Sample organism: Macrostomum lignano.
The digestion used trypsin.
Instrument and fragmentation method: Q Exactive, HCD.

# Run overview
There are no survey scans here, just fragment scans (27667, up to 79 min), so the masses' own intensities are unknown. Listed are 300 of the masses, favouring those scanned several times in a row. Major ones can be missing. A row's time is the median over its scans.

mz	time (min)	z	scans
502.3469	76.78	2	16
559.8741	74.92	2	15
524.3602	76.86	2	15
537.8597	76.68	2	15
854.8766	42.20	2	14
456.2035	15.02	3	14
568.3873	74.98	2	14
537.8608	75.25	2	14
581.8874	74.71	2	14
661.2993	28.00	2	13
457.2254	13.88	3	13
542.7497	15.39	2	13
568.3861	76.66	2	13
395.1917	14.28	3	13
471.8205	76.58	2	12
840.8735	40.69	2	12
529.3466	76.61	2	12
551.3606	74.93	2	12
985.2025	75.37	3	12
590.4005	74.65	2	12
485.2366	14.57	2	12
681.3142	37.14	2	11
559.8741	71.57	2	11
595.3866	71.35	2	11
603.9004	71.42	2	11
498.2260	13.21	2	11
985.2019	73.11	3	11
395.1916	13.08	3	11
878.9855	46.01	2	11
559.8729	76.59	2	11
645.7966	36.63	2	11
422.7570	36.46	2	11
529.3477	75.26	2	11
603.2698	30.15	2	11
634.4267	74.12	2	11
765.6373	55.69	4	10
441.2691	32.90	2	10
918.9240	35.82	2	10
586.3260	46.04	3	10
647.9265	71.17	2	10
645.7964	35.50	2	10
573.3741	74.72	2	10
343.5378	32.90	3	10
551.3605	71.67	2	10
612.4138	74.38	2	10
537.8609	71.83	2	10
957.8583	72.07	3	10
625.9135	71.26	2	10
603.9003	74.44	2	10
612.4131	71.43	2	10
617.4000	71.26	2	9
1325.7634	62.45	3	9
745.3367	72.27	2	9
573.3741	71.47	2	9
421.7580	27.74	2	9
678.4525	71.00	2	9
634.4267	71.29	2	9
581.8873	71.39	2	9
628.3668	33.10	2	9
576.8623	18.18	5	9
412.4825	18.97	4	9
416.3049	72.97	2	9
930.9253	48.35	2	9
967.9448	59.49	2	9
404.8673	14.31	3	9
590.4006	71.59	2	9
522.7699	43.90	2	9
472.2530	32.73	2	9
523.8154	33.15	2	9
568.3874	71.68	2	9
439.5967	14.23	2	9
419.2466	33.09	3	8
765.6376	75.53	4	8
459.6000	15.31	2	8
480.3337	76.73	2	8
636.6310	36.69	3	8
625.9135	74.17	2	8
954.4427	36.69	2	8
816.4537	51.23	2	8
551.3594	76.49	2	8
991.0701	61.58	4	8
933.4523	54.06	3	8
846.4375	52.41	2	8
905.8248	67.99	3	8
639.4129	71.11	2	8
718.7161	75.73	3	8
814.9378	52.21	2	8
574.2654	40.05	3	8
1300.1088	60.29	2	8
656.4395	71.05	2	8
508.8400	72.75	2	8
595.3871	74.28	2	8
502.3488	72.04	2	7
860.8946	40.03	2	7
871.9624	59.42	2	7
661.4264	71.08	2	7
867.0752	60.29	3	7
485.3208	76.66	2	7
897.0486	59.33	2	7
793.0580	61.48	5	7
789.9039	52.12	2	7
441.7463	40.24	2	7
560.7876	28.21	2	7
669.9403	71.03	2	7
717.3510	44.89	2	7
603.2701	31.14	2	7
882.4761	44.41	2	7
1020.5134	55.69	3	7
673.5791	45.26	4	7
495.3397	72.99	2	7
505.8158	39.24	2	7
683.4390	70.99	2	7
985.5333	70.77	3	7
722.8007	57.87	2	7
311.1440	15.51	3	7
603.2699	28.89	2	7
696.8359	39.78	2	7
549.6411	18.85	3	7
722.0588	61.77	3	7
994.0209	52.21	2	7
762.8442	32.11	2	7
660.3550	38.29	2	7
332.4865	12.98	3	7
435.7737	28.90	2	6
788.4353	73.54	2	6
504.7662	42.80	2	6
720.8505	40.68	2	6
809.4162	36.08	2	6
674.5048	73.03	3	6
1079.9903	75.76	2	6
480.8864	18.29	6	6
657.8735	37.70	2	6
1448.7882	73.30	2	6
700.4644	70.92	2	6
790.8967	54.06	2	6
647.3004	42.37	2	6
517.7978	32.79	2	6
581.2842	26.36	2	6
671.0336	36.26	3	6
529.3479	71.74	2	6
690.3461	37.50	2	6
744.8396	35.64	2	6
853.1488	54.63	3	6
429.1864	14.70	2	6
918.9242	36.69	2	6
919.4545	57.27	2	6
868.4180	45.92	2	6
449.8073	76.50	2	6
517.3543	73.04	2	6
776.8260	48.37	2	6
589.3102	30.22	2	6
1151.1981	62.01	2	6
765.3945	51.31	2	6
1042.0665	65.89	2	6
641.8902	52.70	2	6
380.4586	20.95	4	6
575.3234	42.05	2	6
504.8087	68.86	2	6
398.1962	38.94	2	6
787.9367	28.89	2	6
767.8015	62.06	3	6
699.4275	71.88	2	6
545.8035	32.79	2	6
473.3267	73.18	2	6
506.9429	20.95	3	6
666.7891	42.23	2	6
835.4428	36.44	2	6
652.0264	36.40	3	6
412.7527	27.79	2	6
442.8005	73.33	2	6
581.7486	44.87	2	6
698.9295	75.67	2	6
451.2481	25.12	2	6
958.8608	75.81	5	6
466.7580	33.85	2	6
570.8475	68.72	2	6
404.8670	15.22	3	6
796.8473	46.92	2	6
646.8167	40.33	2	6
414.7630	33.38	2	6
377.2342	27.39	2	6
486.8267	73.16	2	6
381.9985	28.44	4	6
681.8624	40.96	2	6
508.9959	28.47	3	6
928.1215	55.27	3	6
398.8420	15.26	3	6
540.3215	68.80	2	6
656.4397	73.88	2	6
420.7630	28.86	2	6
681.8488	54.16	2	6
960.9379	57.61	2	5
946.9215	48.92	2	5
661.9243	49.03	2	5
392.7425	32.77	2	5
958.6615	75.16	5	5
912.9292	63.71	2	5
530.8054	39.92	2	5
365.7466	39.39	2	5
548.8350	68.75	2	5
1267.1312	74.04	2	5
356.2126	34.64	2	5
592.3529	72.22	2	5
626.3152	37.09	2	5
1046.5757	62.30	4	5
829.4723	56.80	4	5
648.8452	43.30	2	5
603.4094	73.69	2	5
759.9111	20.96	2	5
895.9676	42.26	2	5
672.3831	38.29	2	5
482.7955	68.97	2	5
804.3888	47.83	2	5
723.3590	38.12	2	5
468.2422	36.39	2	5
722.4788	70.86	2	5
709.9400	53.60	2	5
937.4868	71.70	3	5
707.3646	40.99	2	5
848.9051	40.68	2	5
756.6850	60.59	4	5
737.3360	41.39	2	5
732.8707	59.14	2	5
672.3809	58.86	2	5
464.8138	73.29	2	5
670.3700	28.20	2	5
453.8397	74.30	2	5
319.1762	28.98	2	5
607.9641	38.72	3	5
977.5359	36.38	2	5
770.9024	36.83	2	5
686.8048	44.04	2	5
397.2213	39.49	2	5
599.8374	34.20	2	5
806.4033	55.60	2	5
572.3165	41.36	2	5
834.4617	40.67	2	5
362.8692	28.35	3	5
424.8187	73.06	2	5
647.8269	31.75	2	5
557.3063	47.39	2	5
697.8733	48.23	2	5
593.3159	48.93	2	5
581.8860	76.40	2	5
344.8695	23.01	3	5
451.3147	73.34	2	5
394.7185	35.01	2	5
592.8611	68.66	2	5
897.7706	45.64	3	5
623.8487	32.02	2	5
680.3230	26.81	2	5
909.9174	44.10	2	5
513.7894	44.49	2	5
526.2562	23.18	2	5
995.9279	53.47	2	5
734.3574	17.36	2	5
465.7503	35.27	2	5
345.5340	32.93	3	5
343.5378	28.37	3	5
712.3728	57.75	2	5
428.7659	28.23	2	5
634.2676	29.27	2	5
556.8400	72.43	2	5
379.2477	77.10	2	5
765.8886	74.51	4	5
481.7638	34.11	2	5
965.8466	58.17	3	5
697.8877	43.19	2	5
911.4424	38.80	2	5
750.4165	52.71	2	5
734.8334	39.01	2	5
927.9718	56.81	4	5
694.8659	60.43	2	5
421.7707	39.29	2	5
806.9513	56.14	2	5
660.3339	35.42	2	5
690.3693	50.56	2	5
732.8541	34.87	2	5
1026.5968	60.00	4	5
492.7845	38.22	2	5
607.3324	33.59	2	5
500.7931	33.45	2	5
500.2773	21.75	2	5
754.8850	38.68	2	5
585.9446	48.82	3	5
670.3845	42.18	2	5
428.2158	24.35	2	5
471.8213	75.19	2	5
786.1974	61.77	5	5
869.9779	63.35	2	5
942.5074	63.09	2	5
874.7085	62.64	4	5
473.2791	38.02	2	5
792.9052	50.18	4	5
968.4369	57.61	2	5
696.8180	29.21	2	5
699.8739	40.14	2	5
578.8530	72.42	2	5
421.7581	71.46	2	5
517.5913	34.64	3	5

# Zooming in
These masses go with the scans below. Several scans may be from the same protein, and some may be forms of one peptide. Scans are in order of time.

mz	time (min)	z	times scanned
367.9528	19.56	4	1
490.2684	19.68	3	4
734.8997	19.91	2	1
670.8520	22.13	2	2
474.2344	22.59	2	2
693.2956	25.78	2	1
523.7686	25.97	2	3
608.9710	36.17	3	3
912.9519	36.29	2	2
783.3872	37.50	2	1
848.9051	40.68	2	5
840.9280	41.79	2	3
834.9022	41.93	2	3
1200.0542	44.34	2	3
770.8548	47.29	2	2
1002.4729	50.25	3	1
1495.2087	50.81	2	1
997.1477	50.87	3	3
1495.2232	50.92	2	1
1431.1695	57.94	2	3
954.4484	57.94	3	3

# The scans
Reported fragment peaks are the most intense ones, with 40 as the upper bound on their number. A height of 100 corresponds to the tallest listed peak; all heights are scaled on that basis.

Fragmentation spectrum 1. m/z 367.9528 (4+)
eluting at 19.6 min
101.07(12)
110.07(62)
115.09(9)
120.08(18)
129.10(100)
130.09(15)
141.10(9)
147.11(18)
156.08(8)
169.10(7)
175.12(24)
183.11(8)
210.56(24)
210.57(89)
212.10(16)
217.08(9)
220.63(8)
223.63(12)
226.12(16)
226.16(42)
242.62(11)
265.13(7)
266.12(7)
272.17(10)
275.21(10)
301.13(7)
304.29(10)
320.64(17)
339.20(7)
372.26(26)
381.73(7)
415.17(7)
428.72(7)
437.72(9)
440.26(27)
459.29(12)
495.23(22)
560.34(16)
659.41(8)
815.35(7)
Proposed sequence: APNYHQVVTSPKK (very strong)
Source protein: VWFD domain-containing protein (A0A1I8JE62)
Peak assignments:
101.07 imm Q
110.07 imm H
129.10 y1-H2O
130.09 y1-NH3
141.10 a2
147.11 y1
169.10 b2
265.13 b3-H2O
275.21 y2
372.26 y3
415.17 internal NYH
459.29 y4
560.34 y5
659.41 y6

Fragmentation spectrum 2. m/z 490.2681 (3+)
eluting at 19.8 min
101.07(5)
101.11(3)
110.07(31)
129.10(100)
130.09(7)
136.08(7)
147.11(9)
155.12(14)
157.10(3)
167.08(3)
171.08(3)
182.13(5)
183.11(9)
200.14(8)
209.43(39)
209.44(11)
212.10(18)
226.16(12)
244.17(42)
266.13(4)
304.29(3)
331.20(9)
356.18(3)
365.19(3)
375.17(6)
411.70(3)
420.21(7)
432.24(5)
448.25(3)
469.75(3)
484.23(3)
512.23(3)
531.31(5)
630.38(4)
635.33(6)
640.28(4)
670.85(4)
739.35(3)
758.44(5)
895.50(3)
Proposed sequence: KAPNYHQVVTSPK (very strong)
Source protein: VWFD domain-containing protein (A0A1I8JE62)
Peak assignments:
101.07 imm Q
101.11 a1
110.07 imm H
129.10 y1-H2O
130.09 y1-NH3
136.08 imm Y
147.11 y1
157.10 y3-H2O^2
182.13 b2-H2O
183.11 b2-NH3
200.14 b2
212.10 internal PN
226.16 y2-H2O
244.17 y2
266.13 internal HQ
331.20 y3
356.18 b6^2
365.19 internal HQV
375.17 internal PNY
411.70 b7-NH3^2
420.21 b7^2
432.24 y4
448.25 y8^2
469.75 b8^2
512.23 internal PNYH
531.31 y5
630.38 y6
635.33 y11^2
640.28 internal PNYHQ
670.85 y12^2
739.35 internal PNYHQV
758.44 y7
895.50 y8

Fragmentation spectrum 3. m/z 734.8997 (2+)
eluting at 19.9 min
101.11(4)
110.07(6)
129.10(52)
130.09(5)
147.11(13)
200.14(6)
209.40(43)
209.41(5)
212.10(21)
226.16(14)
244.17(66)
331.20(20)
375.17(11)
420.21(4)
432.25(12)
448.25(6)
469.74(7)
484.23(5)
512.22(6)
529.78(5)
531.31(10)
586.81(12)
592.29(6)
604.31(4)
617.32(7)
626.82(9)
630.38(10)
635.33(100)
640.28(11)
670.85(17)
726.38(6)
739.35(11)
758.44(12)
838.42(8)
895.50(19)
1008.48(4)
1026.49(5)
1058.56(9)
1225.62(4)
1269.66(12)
Same neutral mass as scan 2, in a different charge state and at about the same time. The peaks in common include scan 2's y4, y5, y6, y7, y8, y8^2, y11^2 and y12^2.
Proposed sequence: KAPNYHQVVTSPK (very strong)
Source protein: VWFD domain-containing protein (A0A1I8JE62)
Peak assignments:
101.11 a1
110.07 imm H
129.10 y1-H2O
130.09 y1-NH3
147.11 y1
200.14 b2
212.10 internal PN
226.16 y2-H2O
244.17 y2
331.20 y3
375.17 internal PNY
420.21 b7^2
432.25 y4
448.25 y8^2
469.74 b8^2
512.22 internal PNYH
529.78 y9^2
531.31 y5
586.81 y10^2
604.31 b11-H2O^2
626.82 y11-NH3^2
630.38 y6
635.33 y11^2
640.28 internal PNYHQ
670.85 y12^2
726.38 precursor-NH3^2
739.35 internal PNYHQV
758.44 y7
895.50 y8
1058.56 y9
1225.62 b11
1269.66 y11

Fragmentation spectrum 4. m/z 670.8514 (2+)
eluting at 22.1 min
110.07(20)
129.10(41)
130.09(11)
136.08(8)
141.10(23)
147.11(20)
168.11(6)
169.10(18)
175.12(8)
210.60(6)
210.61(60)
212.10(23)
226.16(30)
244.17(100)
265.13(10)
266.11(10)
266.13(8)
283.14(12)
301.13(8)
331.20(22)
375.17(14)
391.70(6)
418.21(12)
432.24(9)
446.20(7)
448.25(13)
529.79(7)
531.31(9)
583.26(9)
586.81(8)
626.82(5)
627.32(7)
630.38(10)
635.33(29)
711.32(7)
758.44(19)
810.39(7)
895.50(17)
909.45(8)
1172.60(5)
Compared with scan 1, the neutral mass is about 128.09 Da lighter. The peaks in common include scan 1's b2 and y1. Moved by the same mass: scan 1's y3 to 244.17 (y2 here), y4 to 331.20 (y3 here), y5 to 432.24 (y4 here), y6 to 531.31 (y5 here).
Proposed sequence: APNYHQVVTSPK (very strong)
Source protein: VWFD domain-containing protein (A0A1I8JE62)
Peak assignments:
110.07 imm H
129.10 y1-H2O
130.09 y1-NH3
136.08 imm Y
141.10 a2
147.11 y1
169.10 b2
212.10 internal PN
226.16 y2-H2O
244.17 y2
265.13 b3-H2O
266.11 b3-NH3
266.13 internal HQ
283.14 b3
301.13 internal YH
331.20 y3
375.17 internal PNY
418.21 a4
432.24 y4
446.20 b4
448.25 y8^2
529.79 y9^2
531.31 y5
583.26 b5
586.81 y10^2
626.82 y11-NH3^2
627.32 y11-NH3^2 isotope
630.38 y6
635.33 y11^2
711.32 b6
758.44 y7
810.39 b7
895.50 y8
909.45 b8
1172.60 y10

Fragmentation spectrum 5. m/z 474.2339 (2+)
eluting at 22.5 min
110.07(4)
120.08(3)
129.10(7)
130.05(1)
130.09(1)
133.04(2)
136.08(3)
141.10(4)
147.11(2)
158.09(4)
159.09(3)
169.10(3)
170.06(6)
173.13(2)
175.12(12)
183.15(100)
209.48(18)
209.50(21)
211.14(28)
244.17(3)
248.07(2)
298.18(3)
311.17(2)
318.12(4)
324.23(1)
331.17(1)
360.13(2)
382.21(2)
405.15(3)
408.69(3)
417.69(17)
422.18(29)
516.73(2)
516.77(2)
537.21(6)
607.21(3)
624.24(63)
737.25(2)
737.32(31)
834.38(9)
Proposed sequence: LPISDSC[+57.0215]R (very strong)
Source protein: VWFD domain-containing protein (A0A1I8JE62)
Peak assignments:
133.04 imm C(cam)
158.09 y1-NH3
175.12 y1
183.15 a2
211.14 b2
248.07 internal SC[+57.0215]
298.18 internal PIS
318.12 y2-NH3
324.23 b3
405.15 y3-NH3
408.69 y7-H2O^2
417.69 y7^2
422.18 y3
537.21 y4
607.21 y5-NH3
624.24 y5
737.32 y6
834.38 y7

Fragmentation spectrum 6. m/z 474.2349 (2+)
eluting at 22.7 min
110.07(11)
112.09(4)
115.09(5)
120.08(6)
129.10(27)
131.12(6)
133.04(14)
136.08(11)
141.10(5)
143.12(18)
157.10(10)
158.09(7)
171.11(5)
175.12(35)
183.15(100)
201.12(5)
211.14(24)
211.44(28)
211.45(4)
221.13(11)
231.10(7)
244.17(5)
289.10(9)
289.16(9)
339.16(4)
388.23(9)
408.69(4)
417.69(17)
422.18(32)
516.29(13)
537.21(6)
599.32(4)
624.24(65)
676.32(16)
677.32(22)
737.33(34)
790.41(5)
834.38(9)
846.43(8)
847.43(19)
The same precursor as scan 5 and at about the same time. Recurring here: that scan's b2, y1, y3, y4, y5, y6, y7 and y7^2.
Proposed sequence: LPISDSC[+57.0215]R (very strong)
Source protein: VWFD domain-containing protein (A0A1I8JE62)
Peak assignments:
112.09 imm R-NH3
133.04 imm C(cam)
158.09 y1-NH3
175.12 y1
183.15 a2
201.12 internal IS
211.14 b2
408.69 y7-H2O^2
417.69 y7^2
422.18 y3
537.21 y4
624.24 y5
737.33 y6
834.38 y7

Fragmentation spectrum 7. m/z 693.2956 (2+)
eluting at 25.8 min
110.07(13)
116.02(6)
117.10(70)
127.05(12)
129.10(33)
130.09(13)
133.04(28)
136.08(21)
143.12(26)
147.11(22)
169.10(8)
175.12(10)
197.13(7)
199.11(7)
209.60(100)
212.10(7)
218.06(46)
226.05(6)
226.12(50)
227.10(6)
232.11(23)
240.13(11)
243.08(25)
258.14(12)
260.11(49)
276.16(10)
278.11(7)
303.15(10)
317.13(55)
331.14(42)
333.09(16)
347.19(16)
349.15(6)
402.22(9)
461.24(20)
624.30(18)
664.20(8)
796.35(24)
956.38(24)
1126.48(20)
Proposed sequence: VC[+57.0215]GLC[+57.0215]GDYNAEK (very strong)
Source protein: VWFD domain-containing protein (A0A1I8JE62)
Peak assignments:
129.10 y1-H2O
130.09 y1-NH3
133.04 imm C(cam)
136.08 imm Y
147.11 y1
232.11 a2
258.14 y2-H2O
260.11 b2
276.16 y2
317.13 b3
331.14 internal C[+57.0215]GL
333.09 internal C[+57.0215]GD
347.19 y3
349.15 internal YNA
461.24 y4
624.30 y5
796.35 y7
956.38 y8
1126.48 y10

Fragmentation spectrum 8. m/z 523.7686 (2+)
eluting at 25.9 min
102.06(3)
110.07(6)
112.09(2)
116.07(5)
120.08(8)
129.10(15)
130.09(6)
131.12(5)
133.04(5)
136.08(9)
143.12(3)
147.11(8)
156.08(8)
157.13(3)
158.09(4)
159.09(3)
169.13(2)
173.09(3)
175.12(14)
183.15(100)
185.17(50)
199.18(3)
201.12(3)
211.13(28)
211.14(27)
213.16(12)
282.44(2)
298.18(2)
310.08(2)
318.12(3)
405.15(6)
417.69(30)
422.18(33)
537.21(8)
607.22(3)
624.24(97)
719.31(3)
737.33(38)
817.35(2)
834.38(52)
Compared with scan 6, the neutral mass is about 99.07 Da heavier. Shared peaks include scan 6's y1, y3, y4, y5, y6, y7 and y7^2.
Proposed sequence: VLPISDSC[+57.0215]R (very strong)
Source protein: VWFD domain-containing protein (A0A1I8JE62)
Peak assignments:
112.09 imm R-NH3
133.04 imm C(cam)
158.09 y1-NH3
175.12 y1
183.15 internal LP-CO
185.17 a2
201.12 internal IS
211.14 internal LP
213.16 b2
298.18 internal PIS
318.12 y2-NH3
405.15 y3-NH3
417.69 y7^2
422.18 y3
537.21 y4
607.22 y5-NH3
624.24 y5
719.31 y6-H2O
737.33 y6
817.35 y7-NH3
834.38 y7

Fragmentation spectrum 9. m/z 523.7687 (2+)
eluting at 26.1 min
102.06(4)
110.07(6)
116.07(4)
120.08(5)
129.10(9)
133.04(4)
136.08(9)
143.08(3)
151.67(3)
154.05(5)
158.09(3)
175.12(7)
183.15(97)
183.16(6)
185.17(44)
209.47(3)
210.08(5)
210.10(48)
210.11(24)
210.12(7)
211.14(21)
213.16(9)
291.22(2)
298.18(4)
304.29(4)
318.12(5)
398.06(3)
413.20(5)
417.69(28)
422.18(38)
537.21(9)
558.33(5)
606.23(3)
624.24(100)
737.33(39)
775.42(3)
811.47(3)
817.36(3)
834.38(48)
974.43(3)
The same precursor as scan 8 and at about the same time. Recurring here: scan 8's b2, y1, y3, y4, y5, y6, y7 and y7^2.
Proposed sequence: VLPISDSC[+57.0215]R (very strong)
Source protein: VWFD domain-containing protein (A0A1I8JE62)
Peak assignments:
133.04 imm C(cam)
158.09 y1-NH3
175.12 y1
183.15 internal LP-CO
185.17 a2
211.14 internal LP
213.16 b2
298.18 internal PIS
318.12 y2-NH3
413.20 internal PISD
417.69 y7^2
422.18 y3
537.21 y4
606.23 y5-H2O
624.24 y5
737.33 y6
817.36 y7-NH3
834.38 y7

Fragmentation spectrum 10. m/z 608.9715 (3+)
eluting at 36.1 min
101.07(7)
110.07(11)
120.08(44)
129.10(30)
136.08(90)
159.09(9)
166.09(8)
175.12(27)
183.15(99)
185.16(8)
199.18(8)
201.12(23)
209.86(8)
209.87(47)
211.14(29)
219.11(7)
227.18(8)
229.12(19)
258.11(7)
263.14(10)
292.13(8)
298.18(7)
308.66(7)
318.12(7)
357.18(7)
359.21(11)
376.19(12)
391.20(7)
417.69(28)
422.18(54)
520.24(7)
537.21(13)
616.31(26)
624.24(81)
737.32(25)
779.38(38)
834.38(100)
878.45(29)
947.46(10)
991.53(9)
Against scan 9, the neutral mass is about 778.37 Da heavier. Recurring here: scan 9's y1, y3, y4, y5, y6, y7 and y7^2. Moved by the same mass: scan 9's b2 to 991.53 (b8 here).
Proposed sequence: KMVEQYVLPISDSC[+57.0215]R (very strong)
Source protein: VWFD domain-containing protein (A0A1I8JE62)
Peak assignments:
101.07 imm Q
136.08 imm Y
175.12 y1
183.15 internal LP-CO
201.12 internal IS
211.14 internal LP
229.12 internal VE
258.11 internal EQ
263.14 internal YV
292.13 internal QY
298.18 internal PIS
308.66 b5^2
318.12 y2-NH3
357.18 internal VEQ
359.21 b3
391.20 internal QYV
417.69 y7^2
422.18 y3
520.24 internal VEQY
537.21 y4
616.31 b5
624.24 y5
737.32 y6
779.38 b6
834.38 y7
878.45 b7
947.46 y8
991.53 b8

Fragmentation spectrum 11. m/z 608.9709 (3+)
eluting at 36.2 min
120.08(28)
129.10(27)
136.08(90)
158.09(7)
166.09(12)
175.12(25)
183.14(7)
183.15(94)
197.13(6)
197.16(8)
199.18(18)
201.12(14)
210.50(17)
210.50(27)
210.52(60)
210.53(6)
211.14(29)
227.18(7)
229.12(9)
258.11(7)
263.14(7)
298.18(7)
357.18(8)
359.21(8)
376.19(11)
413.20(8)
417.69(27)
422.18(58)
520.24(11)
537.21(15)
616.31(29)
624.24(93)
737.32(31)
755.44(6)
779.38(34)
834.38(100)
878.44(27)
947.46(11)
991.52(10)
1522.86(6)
The same precursor as scan 10 and at about the same time. The peaks in common include scan 10's y1, y3, y4, y5, y6, y7, y7^2 and y8.
Proposed sequence: KMVEQYVLPISDSC[+57.0215]R (very strong)
Source protein: VWFD domain-containing protein (A0A1I8JE62)
Peak assignments:
136.08 imm Y
158.09 y1-NH3
175.12 y1
183.15 internal LP-CO
201.12 internal IS
211.14 internal LP
229.12 internal VE
258.11 internal EQ
263.14 internal YV
298.18 internal PIS
357.18 internal VEQ
359.21 b3
413.20 internal PISD
417.69 y7^2
422.18 y3
520.24 internal VEQY
537.21 y4
616.31 b5
624.24 y5
737.32 y6
779.38 b6
834.38 y7
878.44 b7
947.46 y8
991.52 b8

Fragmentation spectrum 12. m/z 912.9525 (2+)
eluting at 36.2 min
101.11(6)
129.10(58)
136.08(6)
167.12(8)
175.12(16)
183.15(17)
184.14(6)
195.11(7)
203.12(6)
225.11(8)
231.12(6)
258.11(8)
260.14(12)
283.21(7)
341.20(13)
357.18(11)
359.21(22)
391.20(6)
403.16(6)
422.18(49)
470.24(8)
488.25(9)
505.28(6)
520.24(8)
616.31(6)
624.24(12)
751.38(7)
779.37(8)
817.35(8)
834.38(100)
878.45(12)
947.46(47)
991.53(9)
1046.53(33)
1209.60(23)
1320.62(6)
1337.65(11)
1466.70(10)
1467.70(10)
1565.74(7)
The same neutral mass as scan 11, at another charge and at about the same time. Shared peaks include that scan's b6, b7, b8, y1, y3, y5, y7 and y8.
Proposed sequence: KMVEQYVLPISDSC[+57.0215]R (very strong)
Source protein: VWFD domain-containing protein (A0A1I8JE62)
Peak assignments:
101.11 a1
136.08 imm Y
175.12 y1
203.12 internal MV-CO
231.12 internal MV
258.11 internal EQ
260.14 b2
341.20 b3-H2O
357.18 internal VEQ
359.21 b3
391.20 internal QYV
422.18 y3
470.24 b4-H2O
488.25 b4
520.24 internal VEQY
616.31 b5
624.24 y5
751.38 a6
779.37 b6
817.35 y7-NH3
834.38 y7
878.45 b7
947.46 y8
991.53 b8
1046.53 y9
1209.60 y10
1320.62 y11-NH3
1337.65 y11
1466.70 y12
1467.70 y12 isotope

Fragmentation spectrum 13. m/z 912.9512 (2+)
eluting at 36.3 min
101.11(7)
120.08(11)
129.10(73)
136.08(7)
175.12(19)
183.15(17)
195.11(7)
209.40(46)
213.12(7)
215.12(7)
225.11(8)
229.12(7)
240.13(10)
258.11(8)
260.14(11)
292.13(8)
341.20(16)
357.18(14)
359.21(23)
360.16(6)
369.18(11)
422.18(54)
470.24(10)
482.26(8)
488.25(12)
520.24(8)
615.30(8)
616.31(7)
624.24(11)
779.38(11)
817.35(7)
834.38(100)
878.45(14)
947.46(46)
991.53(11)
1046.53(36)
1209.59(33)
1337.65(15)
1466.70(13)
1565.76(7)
The same precursor as scan 12 and at about the same time. Recurring here: that scan's y3, y5, y7, y8, y9, y10, y11 and y12.
Proposed sequence: KMVEQYVLPISDSC[+57.0215]R (very strong)
Source protein: VWFD domain-containing protein (A0A1I8JE62)
Peak assignments:
101.11 a1
136.08 imm Y
175.12 y1
229.12 internal VE
258.11 internal EQ
260.14 b2
292.13 internal QY
341.20 b3-H2O
357.18 internal VEQ
359.21 b3
360.16 internal MVE
422.18 y3
470.24 b4-H2O
488.25 b4
520.24 internal VEQY
616.31 b5
624.24 y5
779.38 b6
817.35 y7-NH3
834.38 y7
878.45 b7
947.46 y8
991.53 b8
1046.53 y9
1209.59 y10
1337.65 y11
1466.70 y12
1565.76 y13

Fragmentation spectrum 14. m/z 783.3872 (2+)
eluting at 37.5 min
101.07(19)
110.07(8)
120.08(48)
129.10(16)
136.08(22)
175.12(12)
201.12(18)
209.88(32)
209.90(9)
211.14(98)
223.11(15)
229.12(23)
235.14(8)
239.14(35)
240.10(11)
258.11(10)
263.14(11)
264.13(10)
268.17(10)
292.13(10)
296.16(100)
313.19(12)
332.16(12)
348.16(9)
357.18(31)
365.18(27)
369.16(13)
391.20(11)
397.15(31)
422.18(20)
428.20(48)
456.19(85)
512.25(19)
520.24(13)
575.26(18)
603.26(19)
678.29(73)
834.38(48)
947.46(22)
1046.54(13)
Compared with scan 13, the neutral mass is about 259.13 Da lighter. The peaks in common include that scan's y1, y3, y7, y8 and y9. Moved by the same mass: that scan's b5 to 357.18 (b3 here), b6 to 520.24 (b4 here).
Proposed sequence: VEQYVLPISDSC[+57.0215]R (very strong)
Source protein: VWFD domain-containing protein (A0A1I8JE62)
Peak assignments:
101.07 imm Q
136.08 imm Y
175.12 y1
201.12 a2
229.12 b2
357.18 b3
391.20 internal QYV
422.18 y3
520.24 b4
834.38 y7
947.46 y8
1046.54 y9

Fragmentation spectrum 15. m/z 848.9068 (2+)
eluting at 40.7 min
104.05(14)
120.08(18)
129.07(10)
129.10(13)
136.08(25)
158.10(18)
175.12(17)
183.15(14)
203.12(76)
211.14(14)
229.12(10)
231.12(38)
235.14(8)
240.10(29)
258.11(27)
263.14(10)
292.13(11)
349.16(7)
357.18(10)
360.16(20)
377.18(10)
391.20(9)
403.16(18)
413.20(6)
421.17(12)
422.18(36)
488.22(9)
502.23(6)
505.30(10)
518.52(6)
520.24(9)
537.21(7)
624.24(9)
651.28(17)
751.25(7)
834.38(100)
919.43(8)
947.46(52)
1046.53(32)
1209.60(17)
Against scan 13, this peptide measures about 128.09 Da lighter. The peaks in common include that scan's y1, y3, y5, y7, y8, y9 and y10. Shifted by that mass: that scan's b3 to 231.12 (b2 here), b4 to 360.16 (b3 here), b5 to 488.22 (b4 here), b6 to 651.28 (b5 here).
Proposed sequence: MVEQYVLPISDSC[+57.0215]R (very strong)
Source protein: VWFD domain-containing protein (A0A1I8JE62)
Peak assignments:
104.05 imm M
136.08 imm Y
175.12 y1
183.15 internal LP-CO
203.12 a2
211.14 internal LP
229.12 internal VE
231.12 b2
235.14 internal YV-CO
240.10 internal EQ-H2O
258.11 internal EQ
263.14 internal YV
292.13 internal QY
357.18 internal VEQ
360.16 b3
391.20 internal QYV
403.16 internal EQY-H2O
413.20 internal PISD
421.17 internal EQY
422.18 y3
488.22 b4
520.24 internal VEQY
537.21 y4
624.24 y5
651.28 b5
834.38 y7
947.46 y8
1046.53 y9
1209.60 y10

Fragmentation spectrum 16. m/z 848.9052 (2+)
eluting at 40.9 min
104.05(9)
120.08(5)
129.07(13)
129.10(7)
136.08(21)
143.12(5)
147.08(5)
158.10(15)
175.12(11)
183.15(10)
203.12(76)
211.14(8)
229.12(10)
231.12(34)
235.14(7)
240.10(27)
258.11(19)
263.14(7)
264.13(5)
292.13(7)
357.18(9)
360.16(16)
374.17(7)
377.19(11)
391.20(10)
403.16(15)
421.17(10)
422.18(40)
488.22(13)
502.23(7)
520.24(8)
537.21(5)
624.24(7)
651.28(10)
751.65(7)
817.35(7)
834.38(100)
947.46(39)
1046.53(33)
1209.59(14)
The same precursor as scan 15 and at about the same time. Recurring here: that scan's y1, y3, y4, y5, y7, y8, y9 and y10.
Proposed sequence: MVEQYVLPISDSC[+57.0215]R (very strong)
Source protein: VWFD domain-containing protein (A0A1I8JE62)
Peak assignments:
104.05 imm M
136.08 imm Y
175.12 y1
183.15 internal LP-CO
203.12 a2
211.14 internal LP
229.12 internal VE
231.12 b2
235.14 internal YV-CO
240.10 internal EQ-H2O
258.11 internal EQ
263.14 internal YV
264.13 internal QY-CO
292.13 internal QY
357.18 internal VEQ
360.16 b3
391.20 internal QYV
403.16 internal EQY-H2O
421.17 internal EQY
422.18 y3
488.22 b4
520.24 internal VEQY
537.21 y4
624.24 y5
651.28 b5
817.35 y7-NH3
834.38 y7
947.46 y8
1046.53 y9
1209.59 y10

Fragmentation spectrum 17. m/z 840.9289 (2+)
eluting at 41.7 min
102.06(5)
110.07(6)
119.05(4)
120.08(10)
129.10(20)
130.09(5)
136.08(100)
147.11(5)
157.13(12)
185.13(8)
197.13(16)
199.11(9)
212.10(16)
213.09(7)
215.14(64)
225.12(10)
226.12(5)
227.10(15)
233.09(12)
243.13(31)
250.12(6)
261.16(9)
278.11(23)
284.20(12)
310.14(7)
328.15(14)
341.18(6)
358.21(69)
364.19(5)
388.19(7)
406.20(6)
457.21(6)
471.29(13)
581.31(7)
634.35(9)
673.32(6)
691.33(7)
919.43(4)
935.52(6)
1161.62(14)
Proposed sequence: ELYNPETSLYLPNK (very strong)
Source protein: VWFD domain-containing protein (A0A1I8JE62)
Peak assignments:
102.06 a1
129.10 y1-H2O
130.09 y1-NH3
136.08 imm Y
147.11 y1
199.11 internal PE-CO
212.10 internal NP
215.14 a2
225.12 b2-H2O
227.10 internal PE
243.13 b2
250.12 internal YN-CO
261.16 y2
278.11 internal YN
310.14 internal PET-H2O
328.15 internal PET
341.18 y3-NH3
358.21 y3
364.19 internal SLY
388.19 b3-H2O
406.20 b3
471.29 y4
581.31 y10^2
634.35 y5
691.33 internal PETSLY
935.52 y8
1161.62 y10

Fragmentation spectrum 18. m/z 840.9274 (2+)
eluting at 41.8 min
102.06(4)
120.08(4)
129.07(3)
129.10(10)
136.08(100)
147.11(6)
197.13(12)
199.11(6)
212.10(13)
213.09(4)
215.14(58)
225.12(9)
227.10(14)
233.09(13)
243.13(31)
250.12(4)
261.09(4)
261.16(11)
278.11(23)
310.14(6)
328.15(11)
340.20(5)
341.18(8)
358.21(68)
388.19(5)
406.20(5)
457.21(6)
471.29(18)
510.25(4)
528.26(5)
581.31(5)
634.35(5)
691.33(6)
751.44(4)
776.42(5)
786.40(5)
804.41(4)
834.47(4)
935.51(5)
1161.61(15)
Same precursor as scan 17 and at about the same time. Recurring here: scan 17's y1, y2, y3, y4, y5, y8, y10 and y10^2.
Proposed sequence: ELYNPETSLYLPNK (very strong)
Source protein: VWFD domain-containing protein (A0A1I8JE62)
Peak assignments:
102.06 a1
129.10 y1-H2O
136.08 imm Y
147.11 y1
199.11 internal PE-CO
212.10 internal NP
215.14 a2
225.12 b2-H2O
227.10 internal PE
243.13 b2
250.12 internal YN-CO
261.16 y2
278.11 internal YN
310.14 internal PET-H2O
328.15 internal PET
340.20 y3-H2O
341.18 y3-NH3
358.21 y3
388.19 b3-H2O
406.20 b3
471.29 y4
528.26 internal PETSL
581.31 y10^2
634.35 y5
691.33 internal PETSLY
834.47 y7
935.51 y8
1161.61 y10

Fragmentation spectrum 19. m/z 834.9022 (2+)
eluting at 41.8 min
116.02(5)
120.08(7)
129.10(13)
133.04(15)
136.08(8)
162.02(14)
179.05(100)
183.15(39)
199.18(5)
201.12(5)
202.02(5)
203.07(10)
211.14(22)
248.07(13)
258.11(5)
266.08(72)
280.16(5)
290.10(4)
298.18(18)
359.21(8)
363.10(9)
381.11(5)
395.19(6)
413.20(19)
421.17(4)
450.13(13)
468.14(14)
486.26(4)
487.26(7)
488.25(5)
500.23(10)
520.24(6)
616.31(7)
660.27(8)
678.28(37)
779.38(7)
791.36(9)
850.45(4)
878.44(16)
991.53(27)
Compared with scan 13, the neutral mass is about 156.10 Da lighter. Recurring here: scan 13's b3, b4, b5, b6, b7 and b8. Shifted by that mass: that scan's y3 to 266.08 (y2 here), y5 to 468.14 (y4 here), y7 to 678.28 (y6 here), y8 to 791.36 (y7 here).
Proposed sequence: KMVEQYVLPISDSC[+57.0215] (very strong)
Source protein: VWFD domain-containing protein (A0A1I8JE62)
Peak assignments:
133.04 imm C(cam)
136.08 imm Y
179.05 y1
183.15 internal LP-CO
201.12 internal IS
203.07 internal SD
211.14 internal LP
248.07 y2-H2O
258.11 internal EQ
266.08 y2
280.16 internal PIS-H2O
290.10 internal SDS
298.18 internal PIS
359.21 b3
363.10 y3-H2O
381.11 y3
413.20 internal PISD
421.17 internal EQY
450.13 y4-H2O
468.14 y4
487.26 b8-H2O^2
488.25 b4
500.23 internal PISDS
520.24 internal VEQY
616.31 b5
660.27 y6-H2O
678.28 y6
779.38 b6
791.36 y7
850.45 a7
878.44 b7
991.53 b8

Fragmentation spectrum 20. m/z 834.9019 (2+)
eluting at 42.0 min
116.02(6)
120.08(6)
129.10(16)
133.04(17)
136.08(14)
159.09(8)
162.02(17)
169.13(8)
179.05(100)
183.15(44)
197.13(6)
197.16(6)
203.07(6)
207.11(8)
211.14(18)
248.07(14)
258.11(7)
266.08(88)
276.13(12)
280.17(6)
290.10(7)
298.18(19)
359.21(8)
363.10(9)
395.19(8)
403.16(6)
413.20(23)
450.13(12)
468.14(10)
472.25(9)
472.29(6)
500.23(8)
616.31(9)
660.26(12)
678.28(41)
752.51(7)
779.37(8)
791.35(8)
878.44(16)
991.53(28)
Same precursor as scan 19 and at about the same time. The peaks in common include that scan's b6, b7, b8, y1, y2, y4, y6 and y7.
Proposed sequence: KMVEQYVLPISDSC[+57.0215] (very strong)
Source protein: VWFD domain-containing protein (A0A1I8JE62)
Peak assignments:
133.04 imm C(cam)
136.08 imm Y
179.05 y1
183.15 internal LP-CO
203.07 internal SD
211.14 internal LP
248.07 y2-H2O
258.11 internal EQ
266.08 y2
280.17 internal PIS-H2O
290.10 internal SDS
298.18 internal PIS
359.21 b3
363.10 y3-H2O
413.20 internal PISD
450.13 y4-H2O
468.14 y4
500.23 internal PISDS
616.31 b5
660.26 y6-H2O
678.28 y6
779.37 b6
791.35 y7
878.44 b7
991.53 b8

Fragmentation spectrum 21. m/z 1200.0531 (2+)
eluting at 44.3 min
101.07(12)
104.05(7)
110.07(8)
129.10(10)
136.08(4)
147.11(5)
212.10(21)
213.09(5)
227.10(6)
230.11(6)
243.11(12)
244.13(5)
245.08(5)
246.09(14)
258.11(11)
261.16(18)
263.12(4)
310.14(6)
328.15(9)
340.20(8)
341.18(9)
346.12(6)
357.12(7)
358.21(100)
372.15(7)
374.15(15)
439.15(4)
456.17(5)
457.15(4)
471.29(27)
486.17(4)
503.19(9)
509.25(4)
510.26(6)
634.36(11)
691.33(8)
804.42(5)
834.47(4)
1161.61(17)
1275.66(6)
Relative to scan 17, this peptide measures about 718.25 Da heavier. The peaks in common include that scan's y1, y2, y3, y4, y5 and y10.
Proposed sequence: MNQETDELYNPETSLYLPNK (very strong)
Source protein: VWFD domain-containing protein (A0A1I8JE62)
Peak assignments:
101.07 imm Q
104.05 imm M
129.10 y1-H2O
136.08 imm Y
147.11 y1
212.10 internal NP
227.10 internal PE
230.11 internal QE-CO
243.11 internal NQ
244.13 y2-NH3
245.08 internal DE
246.09 b2
258.11 internal QE
261.16 y2
310.14 internal PET-H2O
328.15 internal PET
340.20 y3-H2O
341.18 y3-NH3
346.12 internal ETD
357.12 b3-NH3
358.21 y3
372.15 internal NQE
374.15 b3
471.29 y4
486.17 b4-NH3
503.19 b4
634.36 y5
691.33 internal PETSLY
834.47 y7
1161.61 y10
1275.66 y11

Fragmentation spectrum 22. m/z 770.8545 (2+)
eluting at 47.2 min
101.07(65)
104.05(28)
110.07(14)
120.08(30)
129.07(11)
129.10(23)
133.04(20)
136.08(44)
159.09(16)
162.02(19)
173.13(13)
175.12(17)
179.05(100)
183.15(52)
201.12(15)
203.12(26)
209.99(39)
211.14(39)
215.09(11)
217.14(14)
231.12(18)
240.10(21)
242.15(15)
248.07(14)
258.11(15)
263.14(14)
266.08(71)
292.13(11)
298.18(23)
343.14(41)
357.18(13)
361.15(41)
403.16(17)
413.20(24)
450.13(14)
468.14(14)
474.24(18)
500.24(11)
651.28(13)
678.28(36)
Relative to scan 20, this peptide measures about 128.09 Da lighter. The peaks in common include scan 20's y1, y2, y4 and y6. Moved by the same mass: that scan's b3 to 231.12 (b2 here), b6 to 651.28 (b5 here).
Proposed sequence: MVEQYVLPISDSC[+57.0215] (very strong)
Source protein: VWFD domain-containing protein (A0A1I8JE62)
Peak assignments:
101.07 imm Q
104.05 imm M
133.04 imm C(cam)
136.08 imm Y
179.05 y1
203.12 a2
231.12 b2
248.07 y2-H2O
266.08 y2
298.18 internal PIS
357.18 internal VEQ
413.20 internal PISD
450.13 y4-H2O
468.14 y4
500.24 internal PISDS
651.28 b5
678.28 y6

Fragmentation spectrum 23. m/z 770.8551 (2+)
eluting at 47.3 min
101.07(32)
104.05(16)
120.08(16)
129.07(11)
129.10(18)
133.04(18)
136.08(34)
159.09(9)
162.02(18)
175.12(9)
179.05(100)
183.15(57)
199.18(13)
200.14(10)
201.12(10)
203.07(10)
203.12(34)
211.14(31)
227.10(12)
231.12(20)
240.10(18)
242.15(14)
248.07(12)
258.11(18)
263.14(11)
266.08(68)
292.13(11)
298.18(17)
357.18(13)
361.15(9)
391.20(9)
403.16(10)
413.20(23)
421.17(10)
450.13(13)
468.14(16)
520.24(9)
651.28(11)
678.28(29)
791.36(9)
The same precursor as scan 22 and at about the same time. Recurring here: that scan's b2, b5, y1, y2, y4 and y6.
Proposed sequence: MVEQYVLPISDSC[+57.0215] (very strong)
Source protein: VWFD domain-containing protein (A0A1I8JE62)
Peak assignments:
101.07 imm Q
104.05 imm M
133.04 imm C(cam)
136.08 imm Y
179.05 y1
183.15 internal LP-CO
201.12 internal IS
203.07 internal SD
203.12 a2
211.14 internal LP
231.12 b2
240.10 internal EQ-H2O
248.07 y2-H2O
258.11 internal EQ
263.14 internal YV
266.08 y2
292.13 internal QY
298.18 internal PIS
357.18 internal VEQ
391.20 internal QYV
403.16 internal EQY-H2O
413.20 internal PISD
421.17 internal EQY
450.13 y4-H2O
468.14 y4
520.24 internal VEQY
651.28 b5
678.28 y6
791.36 y7

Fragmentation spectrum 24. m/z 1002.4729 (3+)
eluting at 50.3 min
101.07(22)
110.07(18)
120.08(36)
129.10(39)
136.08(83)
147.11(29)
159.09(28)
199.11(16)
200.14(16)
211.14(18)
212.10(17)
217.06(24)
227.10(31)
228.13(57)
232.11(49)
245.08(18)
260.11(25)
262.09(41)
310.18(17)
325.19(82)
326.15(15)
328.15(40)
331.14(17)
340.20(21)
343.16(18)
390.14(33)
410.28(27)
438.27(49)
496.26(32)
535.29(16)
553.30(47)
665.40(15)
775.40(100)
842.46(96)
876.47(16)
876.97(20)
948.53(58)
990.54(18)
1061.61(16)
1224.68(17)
Proposed sequence: M[+15.9949]NQETDELYNPETSLYLPNKIWYK (strong)
Source protein: VWFD domain-containing protein (A0A1I8JE62)
Peak assignments:
101.07 imm Q
129.10 y1-H2O
136.08 imm Y
147.11 y1
159.09 imm W
262.09 b2
310.18 y2
325.19 internal LPN
326.15 b3-CH4SO
328.15 internal PET
340.20 internal PNK
390.14 b3
496.26 y3
876.47 y14^2
876.97 y14^2 isotope
948.53 y7
1061.61 y8
1224.68 y9

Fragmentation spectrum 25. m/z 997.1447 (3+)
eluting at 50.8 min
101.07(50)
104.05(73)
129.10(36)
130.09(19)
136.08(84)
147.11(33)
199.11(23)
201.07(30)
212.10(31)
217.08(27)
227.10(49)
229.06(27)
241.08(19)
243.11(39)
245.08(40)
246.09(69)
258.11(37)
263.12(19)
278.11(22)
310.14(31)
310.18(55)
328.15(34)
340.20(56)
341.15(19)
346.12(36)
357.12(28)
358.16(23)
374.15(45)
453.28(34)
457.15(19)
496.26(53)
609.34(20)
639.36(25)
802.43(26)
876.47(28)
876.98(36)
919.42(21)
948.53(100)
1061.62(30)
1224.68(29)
Relative to scan 24, this peptide measures about 15.98 Da lighter. Shared peaks include scan 24's y1, y2, y3, y7, y8, y9 and y14^2. Moved by the same mass: that scan's b3 to 374.15.
Proposed sequence: MNQETDELYNPETSLYLPNKIWYK (strong)
Source protein: VWFD domain-containing protein (A0A1I8JE62)
Peak assignments:
101.07 imm Q
104.05 imm M
129.10 y1-H2O
130.09 y1-NH3
136.08 imm Y
147.11 y1
199.11 internal PE-CO
212.10 internal NP
217.08 internal TD
227.10 internal PE
229.06 b2-NH3
243.11 internal NQ
245.08 internal DE
246.09 b2
258.11 internal QE
278.11 internal YN
310.14 internal PET-H2O
310.18 y2
328.15 internal PET
340.20 internal PNK
341.15 internal NPE
346.12 internal ETD
357.12 b3-NH3
358.16 internal DEL
374.15 b3
453.28 internal LPNK
496.26 y3
609.34 y4
639.36 internal PNKIW
802.43 internal PNKIWY
876.47 y14^2
876.98 y14^2 isotope
948.53 y7
1061.62 y8
1224.68 y9

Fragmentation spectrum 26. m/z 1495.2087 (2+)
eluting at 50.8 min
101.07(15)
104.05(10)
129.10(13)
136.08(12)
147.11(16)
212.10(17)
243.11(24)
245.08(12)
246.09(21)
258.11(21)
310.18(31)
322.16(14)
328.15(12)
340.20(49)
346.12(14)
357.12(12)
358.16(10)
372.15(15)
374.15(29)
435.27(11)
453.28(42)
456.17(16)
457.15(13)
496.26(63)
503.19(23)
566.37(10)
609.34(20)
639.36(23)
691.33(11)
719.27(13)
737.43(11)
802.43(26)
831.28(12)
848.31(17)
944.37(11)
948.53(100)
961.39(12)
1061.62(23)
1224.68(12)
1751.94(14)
Same neutral mass as scan 25, in a different charge state and at about the same time. Recurring here: scan 25's b3, y1, y2, y3, y4, y7, y8 and y9.
Proposed sequence: MNQETDELYNPETSLYLPNKIWYK (strong)
Source protein: VWFD domain-containing protein (A0A1I8JE62)
Peak assignments:
101.07 imm Q
104.05 imm M
129.10 y1-H2O
136.08 imm Y
147.11 y1
212.10 internal NP
243.11 internal NQ
245.08 internal DE
246.09 b2
258.11 internal QE
310.18 y2
328.15 internal PET
340.20 internal PNK
346.12 internal ETD
357.12 b3-NH3
358.16 internal DEL
372.15 internal NQE
374.15 b3
453.28 internal LPNK
496.26 y3
503.19 b4
609.34 y4
639.36 internal PNKIW
691.33 internal PETSLY
719.27 b6
737.43 y5
802.43 internal PNKIWY
831.28 b7-NH3
848.31 b7
944.37 b8-NH3
948.53 y7
961.39 b8
1061.62 y8
1224.68 y9
1751.94 y14

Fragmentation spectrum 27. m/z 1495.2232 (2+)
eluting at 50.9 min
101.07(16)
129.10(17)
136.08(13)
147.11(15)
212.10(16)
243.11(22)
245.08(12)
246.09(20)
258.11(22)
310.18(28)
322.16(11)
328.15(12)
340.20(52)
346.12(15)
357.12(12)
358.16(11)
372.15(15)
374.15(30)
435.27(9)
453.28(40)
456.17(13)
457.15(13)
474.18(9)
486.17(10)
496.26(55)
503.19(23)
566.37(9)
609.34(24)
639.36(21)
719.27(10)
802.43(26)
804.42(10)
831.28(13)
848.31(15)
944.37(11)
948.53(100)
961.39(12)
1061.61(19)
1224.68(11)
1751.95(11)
Same neutral mass as scan 25, in a different charge state and at about the same time. Recurring here: that scan's b3, y1, y2, y3, y4, y7, y8 and y9.
Proposed sequence: MNQETDELYNPETSLYLPNKIWYK (very strong)
Source protein: VWFD domain-containing protein (A0A1I8JE62)
Peak assignments:
101.07 imm Q
129.10 y1-H2O
136.08 imm Y
147.11 y1
212.10 internal NP
243.11 internal NQ
245.08 internal DE
246.09 b2
258.11 internal QE
310.18 y2
328.15 internal PET
340.20 internal PNK
346.12 internal ETD
357.12 b3-NH3
358.16 internal DEL
372.15 internal NQE
374.15 b3
453.28 internal LPNK
474.18 internal QETD
486.17 b4-NH3
496.26 y3
503.19 b4
609.34 y4
639.36 internal PNKIW
719.27 b6
802.43 internal PNKIWY
831.28 b7-NH3
848.31 b7
944.37 b8-NH3
948.53 y7
961.39 b8
1061.61 y8
1224.68 y9
1751.95 y14

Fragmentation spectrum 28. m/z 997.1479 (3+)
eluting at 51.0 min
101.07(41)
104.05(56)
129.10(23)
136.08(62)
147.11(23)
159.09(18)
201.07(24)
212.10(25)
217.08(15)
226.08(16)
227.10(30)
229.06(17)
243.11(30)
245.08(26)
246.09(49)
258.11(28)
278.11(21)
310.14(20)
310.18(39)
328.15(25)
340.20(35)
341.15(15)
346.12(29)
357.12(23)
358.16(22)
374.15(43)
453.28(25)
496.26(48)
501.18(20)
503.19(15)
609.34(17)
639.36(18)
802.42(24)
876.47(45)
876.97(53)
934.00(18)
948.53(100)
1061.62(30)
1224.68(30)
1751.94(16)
Same precursor as scan 25 and at about the same time. The peaks in common include that scan's y1, y2, y3, y4, y7, y8, y9 and y14^2.
Proposed sequence: MNQETDELYNPETSLYLPNKIWYK (strong)
Source protein: VWFD domain-containing protein (A0A1I8JE62)
Peak assignments:
101.07 imm Q
104.05 imm M
129.10 y1-H2O
136.08 imm Y
147.11 y1
159.09 imm W
212.10 internal NP
217.08 internal TD
227.10 internal PE
229.06 b2-NH3
243.11 internal NQ
245.08 internal DE
246.09 b2
258.11 internal QE
278.11 internal YN
310.14 internal PET-H2O
310.18 y2
328.15 internal PET
340.20 internal PNK
341.15 internal NPE
346.12 internal ETD
357.12 b3-NH3
358.16 internal DEL
374.15 b3
453.28 internal LPNK
496.26 y3
503.19 b4
609.34 y4
639.36 internal PNKIW
802.42 internal PNKIWY
876.47 y14^2
876.97 y14^2 isotope
948.53 y7
1061.62 y8
1224.68 y9
1751.94 y14

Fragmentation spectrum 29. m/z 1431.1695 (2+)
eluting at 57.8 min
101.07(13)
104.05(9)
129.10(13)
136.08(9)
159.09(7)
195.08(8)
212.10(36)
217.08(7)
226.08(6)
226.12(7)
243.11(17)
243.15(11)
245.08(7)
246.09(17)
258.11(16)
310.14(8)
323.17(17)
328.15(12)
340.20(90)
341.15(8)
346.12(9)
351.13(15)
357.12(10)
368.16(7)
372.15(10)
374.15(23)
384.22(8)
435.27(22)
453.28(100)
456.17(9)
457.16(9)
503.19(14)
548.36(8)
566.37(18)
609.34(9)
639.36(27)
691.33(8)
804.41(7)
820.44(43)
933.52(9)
Compared with scan 26, the neutral mass is about 128.08 Da lighter. Recurring here: that scan's b2, b3 and b4. Moved by the same mass: that scan's y7 to 820.44 (y6 here), y8 to 933.52 (y7 here).
Proposed sequence: MNQETDELYNPETSLYLPNKIWY (strong)
Source protein: VWFD domain-containing protein (A0A1I8JE62)
Peak assignments:
101.07 imm Q
104.05 imm M
136.08 imm Y
159.09 imm W
246.09 b2
310.14 internal PET-H2O
328.15 internal PET
340.20 internal PNK
341.15 internal NPE
346.12 internal ETD
357.12 b3-NH3
368.16 y2
372.15 internal NQE
374.15 b3
453.28 internal LPNK
503.19 b4
609.34 y4
639.36 internal PNKIW
691.33 internal PETSLY
820.44 y6
933.52 y7

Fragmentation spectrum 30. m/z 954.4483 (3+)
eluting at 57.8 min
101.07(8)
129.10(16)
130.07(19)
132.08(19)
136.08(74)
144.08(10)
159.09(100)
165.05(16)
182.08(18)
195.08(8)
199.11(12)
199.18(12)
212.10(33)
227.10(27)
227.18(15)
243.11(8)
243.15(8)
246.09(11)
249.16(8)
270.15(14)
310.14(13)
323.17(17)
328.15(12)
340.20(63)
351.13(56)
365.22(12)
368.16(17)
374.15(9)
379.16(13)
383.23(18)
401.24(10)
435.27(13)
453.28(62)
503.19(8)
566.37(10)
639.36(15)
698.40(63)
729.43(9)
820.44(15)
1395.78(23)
The same neutral mass as scan 29, at another charge and at about the same time. The peaks in common include scan 29's b2, b3, b4, y2 and y6.
Proposed sequence: MNQETDELYNPETSLYLPNKIWY (strong)
Source protein: VWFD domain-containing protein (A0A1I8JE62)
Peak assignments:
101.07 imm Q
136.08 imm Y
159.09 imm W
182.08 y1
246.09 b2
310.14 internal PET-H2O
328.15 internal PET
340.20 internal PNK
368.16 y2
374.15 b3
453.28 internal LPNK
503.19 b4
639.36 internal PNKIW
820.44 y6

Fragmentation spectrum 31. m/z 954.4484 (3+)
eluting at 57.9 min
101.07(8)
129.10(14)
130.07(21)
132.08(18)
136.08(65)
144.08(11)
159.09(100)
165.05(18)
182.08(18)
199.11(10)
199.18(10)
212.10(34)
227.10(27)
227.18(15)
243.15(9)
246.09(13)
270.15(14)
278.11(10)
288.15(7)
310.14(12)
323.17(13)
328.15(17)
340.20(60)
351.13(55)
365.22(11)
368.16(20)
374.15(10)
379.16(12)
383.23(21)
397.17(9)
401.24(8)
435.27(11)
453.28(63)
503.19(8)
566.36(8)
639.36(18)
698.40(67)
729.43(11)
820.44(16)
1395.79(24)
The same precursor as scan 30 and at about the same time. Recurring here: that scan's b2, b3, b4, y1, y2 and y6.
Proposed sequence: MNQETDELYNPETSLYLPNKIWY (strong)
Source protein: VWFD domain-containing protein (A0A1I8JE62)
Peak assignments:
101.07 imm Q
136.08 imm Y
159.09 imm W
182.08 y1
246.09 b2
310.14 internal PET-H2O
328.15 internal PET
340.20 internal PNK
368.16 y2
374.15 b3
453.28 internal LPNK
503.19 b4
639.36 internal PNKIW
820.44 y6

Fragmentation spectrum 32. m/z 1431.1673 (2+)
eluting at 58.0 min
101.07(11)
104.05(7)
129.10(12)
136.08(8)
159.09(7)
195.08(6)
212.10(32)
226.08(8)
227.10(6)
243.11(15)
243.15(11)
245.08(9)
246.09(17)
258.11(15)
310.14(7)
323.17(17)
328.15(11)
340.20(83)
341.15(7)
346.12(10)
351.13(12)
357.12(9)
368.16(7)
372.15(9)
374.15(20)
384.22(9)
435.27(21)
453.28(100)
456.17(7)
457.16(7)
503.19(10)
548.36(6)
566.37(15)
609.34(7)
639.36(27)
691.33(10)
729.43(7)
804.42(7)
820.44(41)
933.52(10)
Same neutral mass as scan 30, in a different charge state and at about the same time. The peaks in common include scan 30's b2, b3, b4, y2 and y6.
Proposed sequence: MNQETDELYNPETSLYLPNKIWY (strong)
Source protein: VWFD domain-containing protein (A0A1I8JE62)
Peak assignments:
101.07 imm Q
104.05 imm M
136.08 imm Y
159.09 imm W
246.09 b2
310.14 internal PET-H2O
328.15 internal PET
340.20 internal PNK
341.15 internal NPE
346.12 internal ETD
357.12 b3-NH3
368.16 y2
372.15 internal NQE
374.15 b3
453.28 internal LPNK
503.19 b4
609.34 y4
639.36 internal PNKIW
691.33 internal PETSLY
820.44 y6
933.52 y7

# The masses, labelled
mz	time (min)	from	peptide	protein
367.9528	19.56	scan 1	APNYHQVVTSPKK	VWFD domain-containing protein (A0A1I8JE62)
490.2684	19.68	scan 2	KAPNYHQVVTSPK	VWFD domain-containing protein (A0A1I8JE62)
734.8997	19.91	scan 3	KAPNYHQVVTSPK	VWFD domain-containing protein (A0A1I8JE62)
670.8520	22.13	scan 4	APNYHQVVTSPK	VWFD domain-containing protein (A0A1I8JE62)
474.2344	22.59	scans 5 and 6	LPISDSC[+57.0215]R	VWFD domain-containing protein (A0A1I8JE62)
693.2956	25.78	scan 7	VC[+57.0215]GLC[+57.0215]GDYNAEK	VWFD domain-containing protein (A0A1I8JE62)
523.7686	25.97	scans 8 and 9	VLPISDSC[+57.0215]R	VWFD domain-containing protein (A0A1I8JE62)
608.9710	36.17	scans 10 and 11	KMVEQYVLPISDSC[+57.0215]R	VWFD domain-containing protein (A0A1I8JE62)
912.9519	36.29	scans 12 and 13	KMVEQYVLPISDSC[+57.0215]R	VWFD domain-containing protein (A0A1I8JE62)
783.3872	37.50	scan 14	VEQYVLPISDSC[+57.0215]R	VWFD domain-containing protein (A0A1I8JE62)
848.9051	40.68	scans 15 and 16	MVEQYVLPISDSC[+57.0215]R	VWFD domain-containing protein (A0A1I8JE62)
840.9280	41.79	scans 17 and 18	ELYNPETSLYLPNK	VWFD domain-containing protein (A0A1I8JE62)
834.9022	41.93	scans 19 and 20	KMVEQYVLPISDSC[+57.0215]	VWFD domain-containing protein (A0A1I8JE62)
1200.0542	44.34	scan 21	MNQETDELYNPETSLYLPNK	VWFD domain-containing protein (A0A1I8JE62)
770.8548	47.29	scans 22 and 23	MVEQYVLPISDSC[+57.0215]	VWFD domain-containing protein (A0A1I8JE62)
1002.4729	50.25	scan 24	M[+15.9949]NQETDELYNPETSLYLPNKIWYK	VWFD domain-containing protein (A0A1I8JE62)
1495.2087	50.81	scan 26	MNQETDELYNPETSLYLPNKIWYK	VWFD domain-containing protein (A0A1I8JE62)
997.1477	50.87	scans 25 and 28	MNQETDELYNPETSLYLPNKIWYK	VWFD domain-containing protein (A0A1I8JE62)
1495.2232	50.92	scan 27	MNQETDELYNPETSLYLPNKIWYK	VWFD domain-containing protein (A0A1I8JE62)
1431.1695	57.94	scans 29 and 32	MNQETDELYNPETSLYLPNKIWY	VWFD domain-containing protein (A0A1I8JE62)
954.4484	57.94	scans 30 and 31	MNQETDELYNPETSLYLPNKIWY	VWFD domain-containing protein (A0A1I8JE62)

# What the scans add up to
- Scans 1, 2, 3, 4, 5, 6, 7, 8, 9, 10, 11, 12, 13, 14, 15, 16, 17, 18, 19, 20, 21, 22, 23, 24, 25, 26, 27, 28, 29, 30, 31 and 32: 15 peptides of VWFD domain-containing protein (A0A1I8JE62). These scans cover residues 1598-1609 and 1614-1665 of its 2081 residues.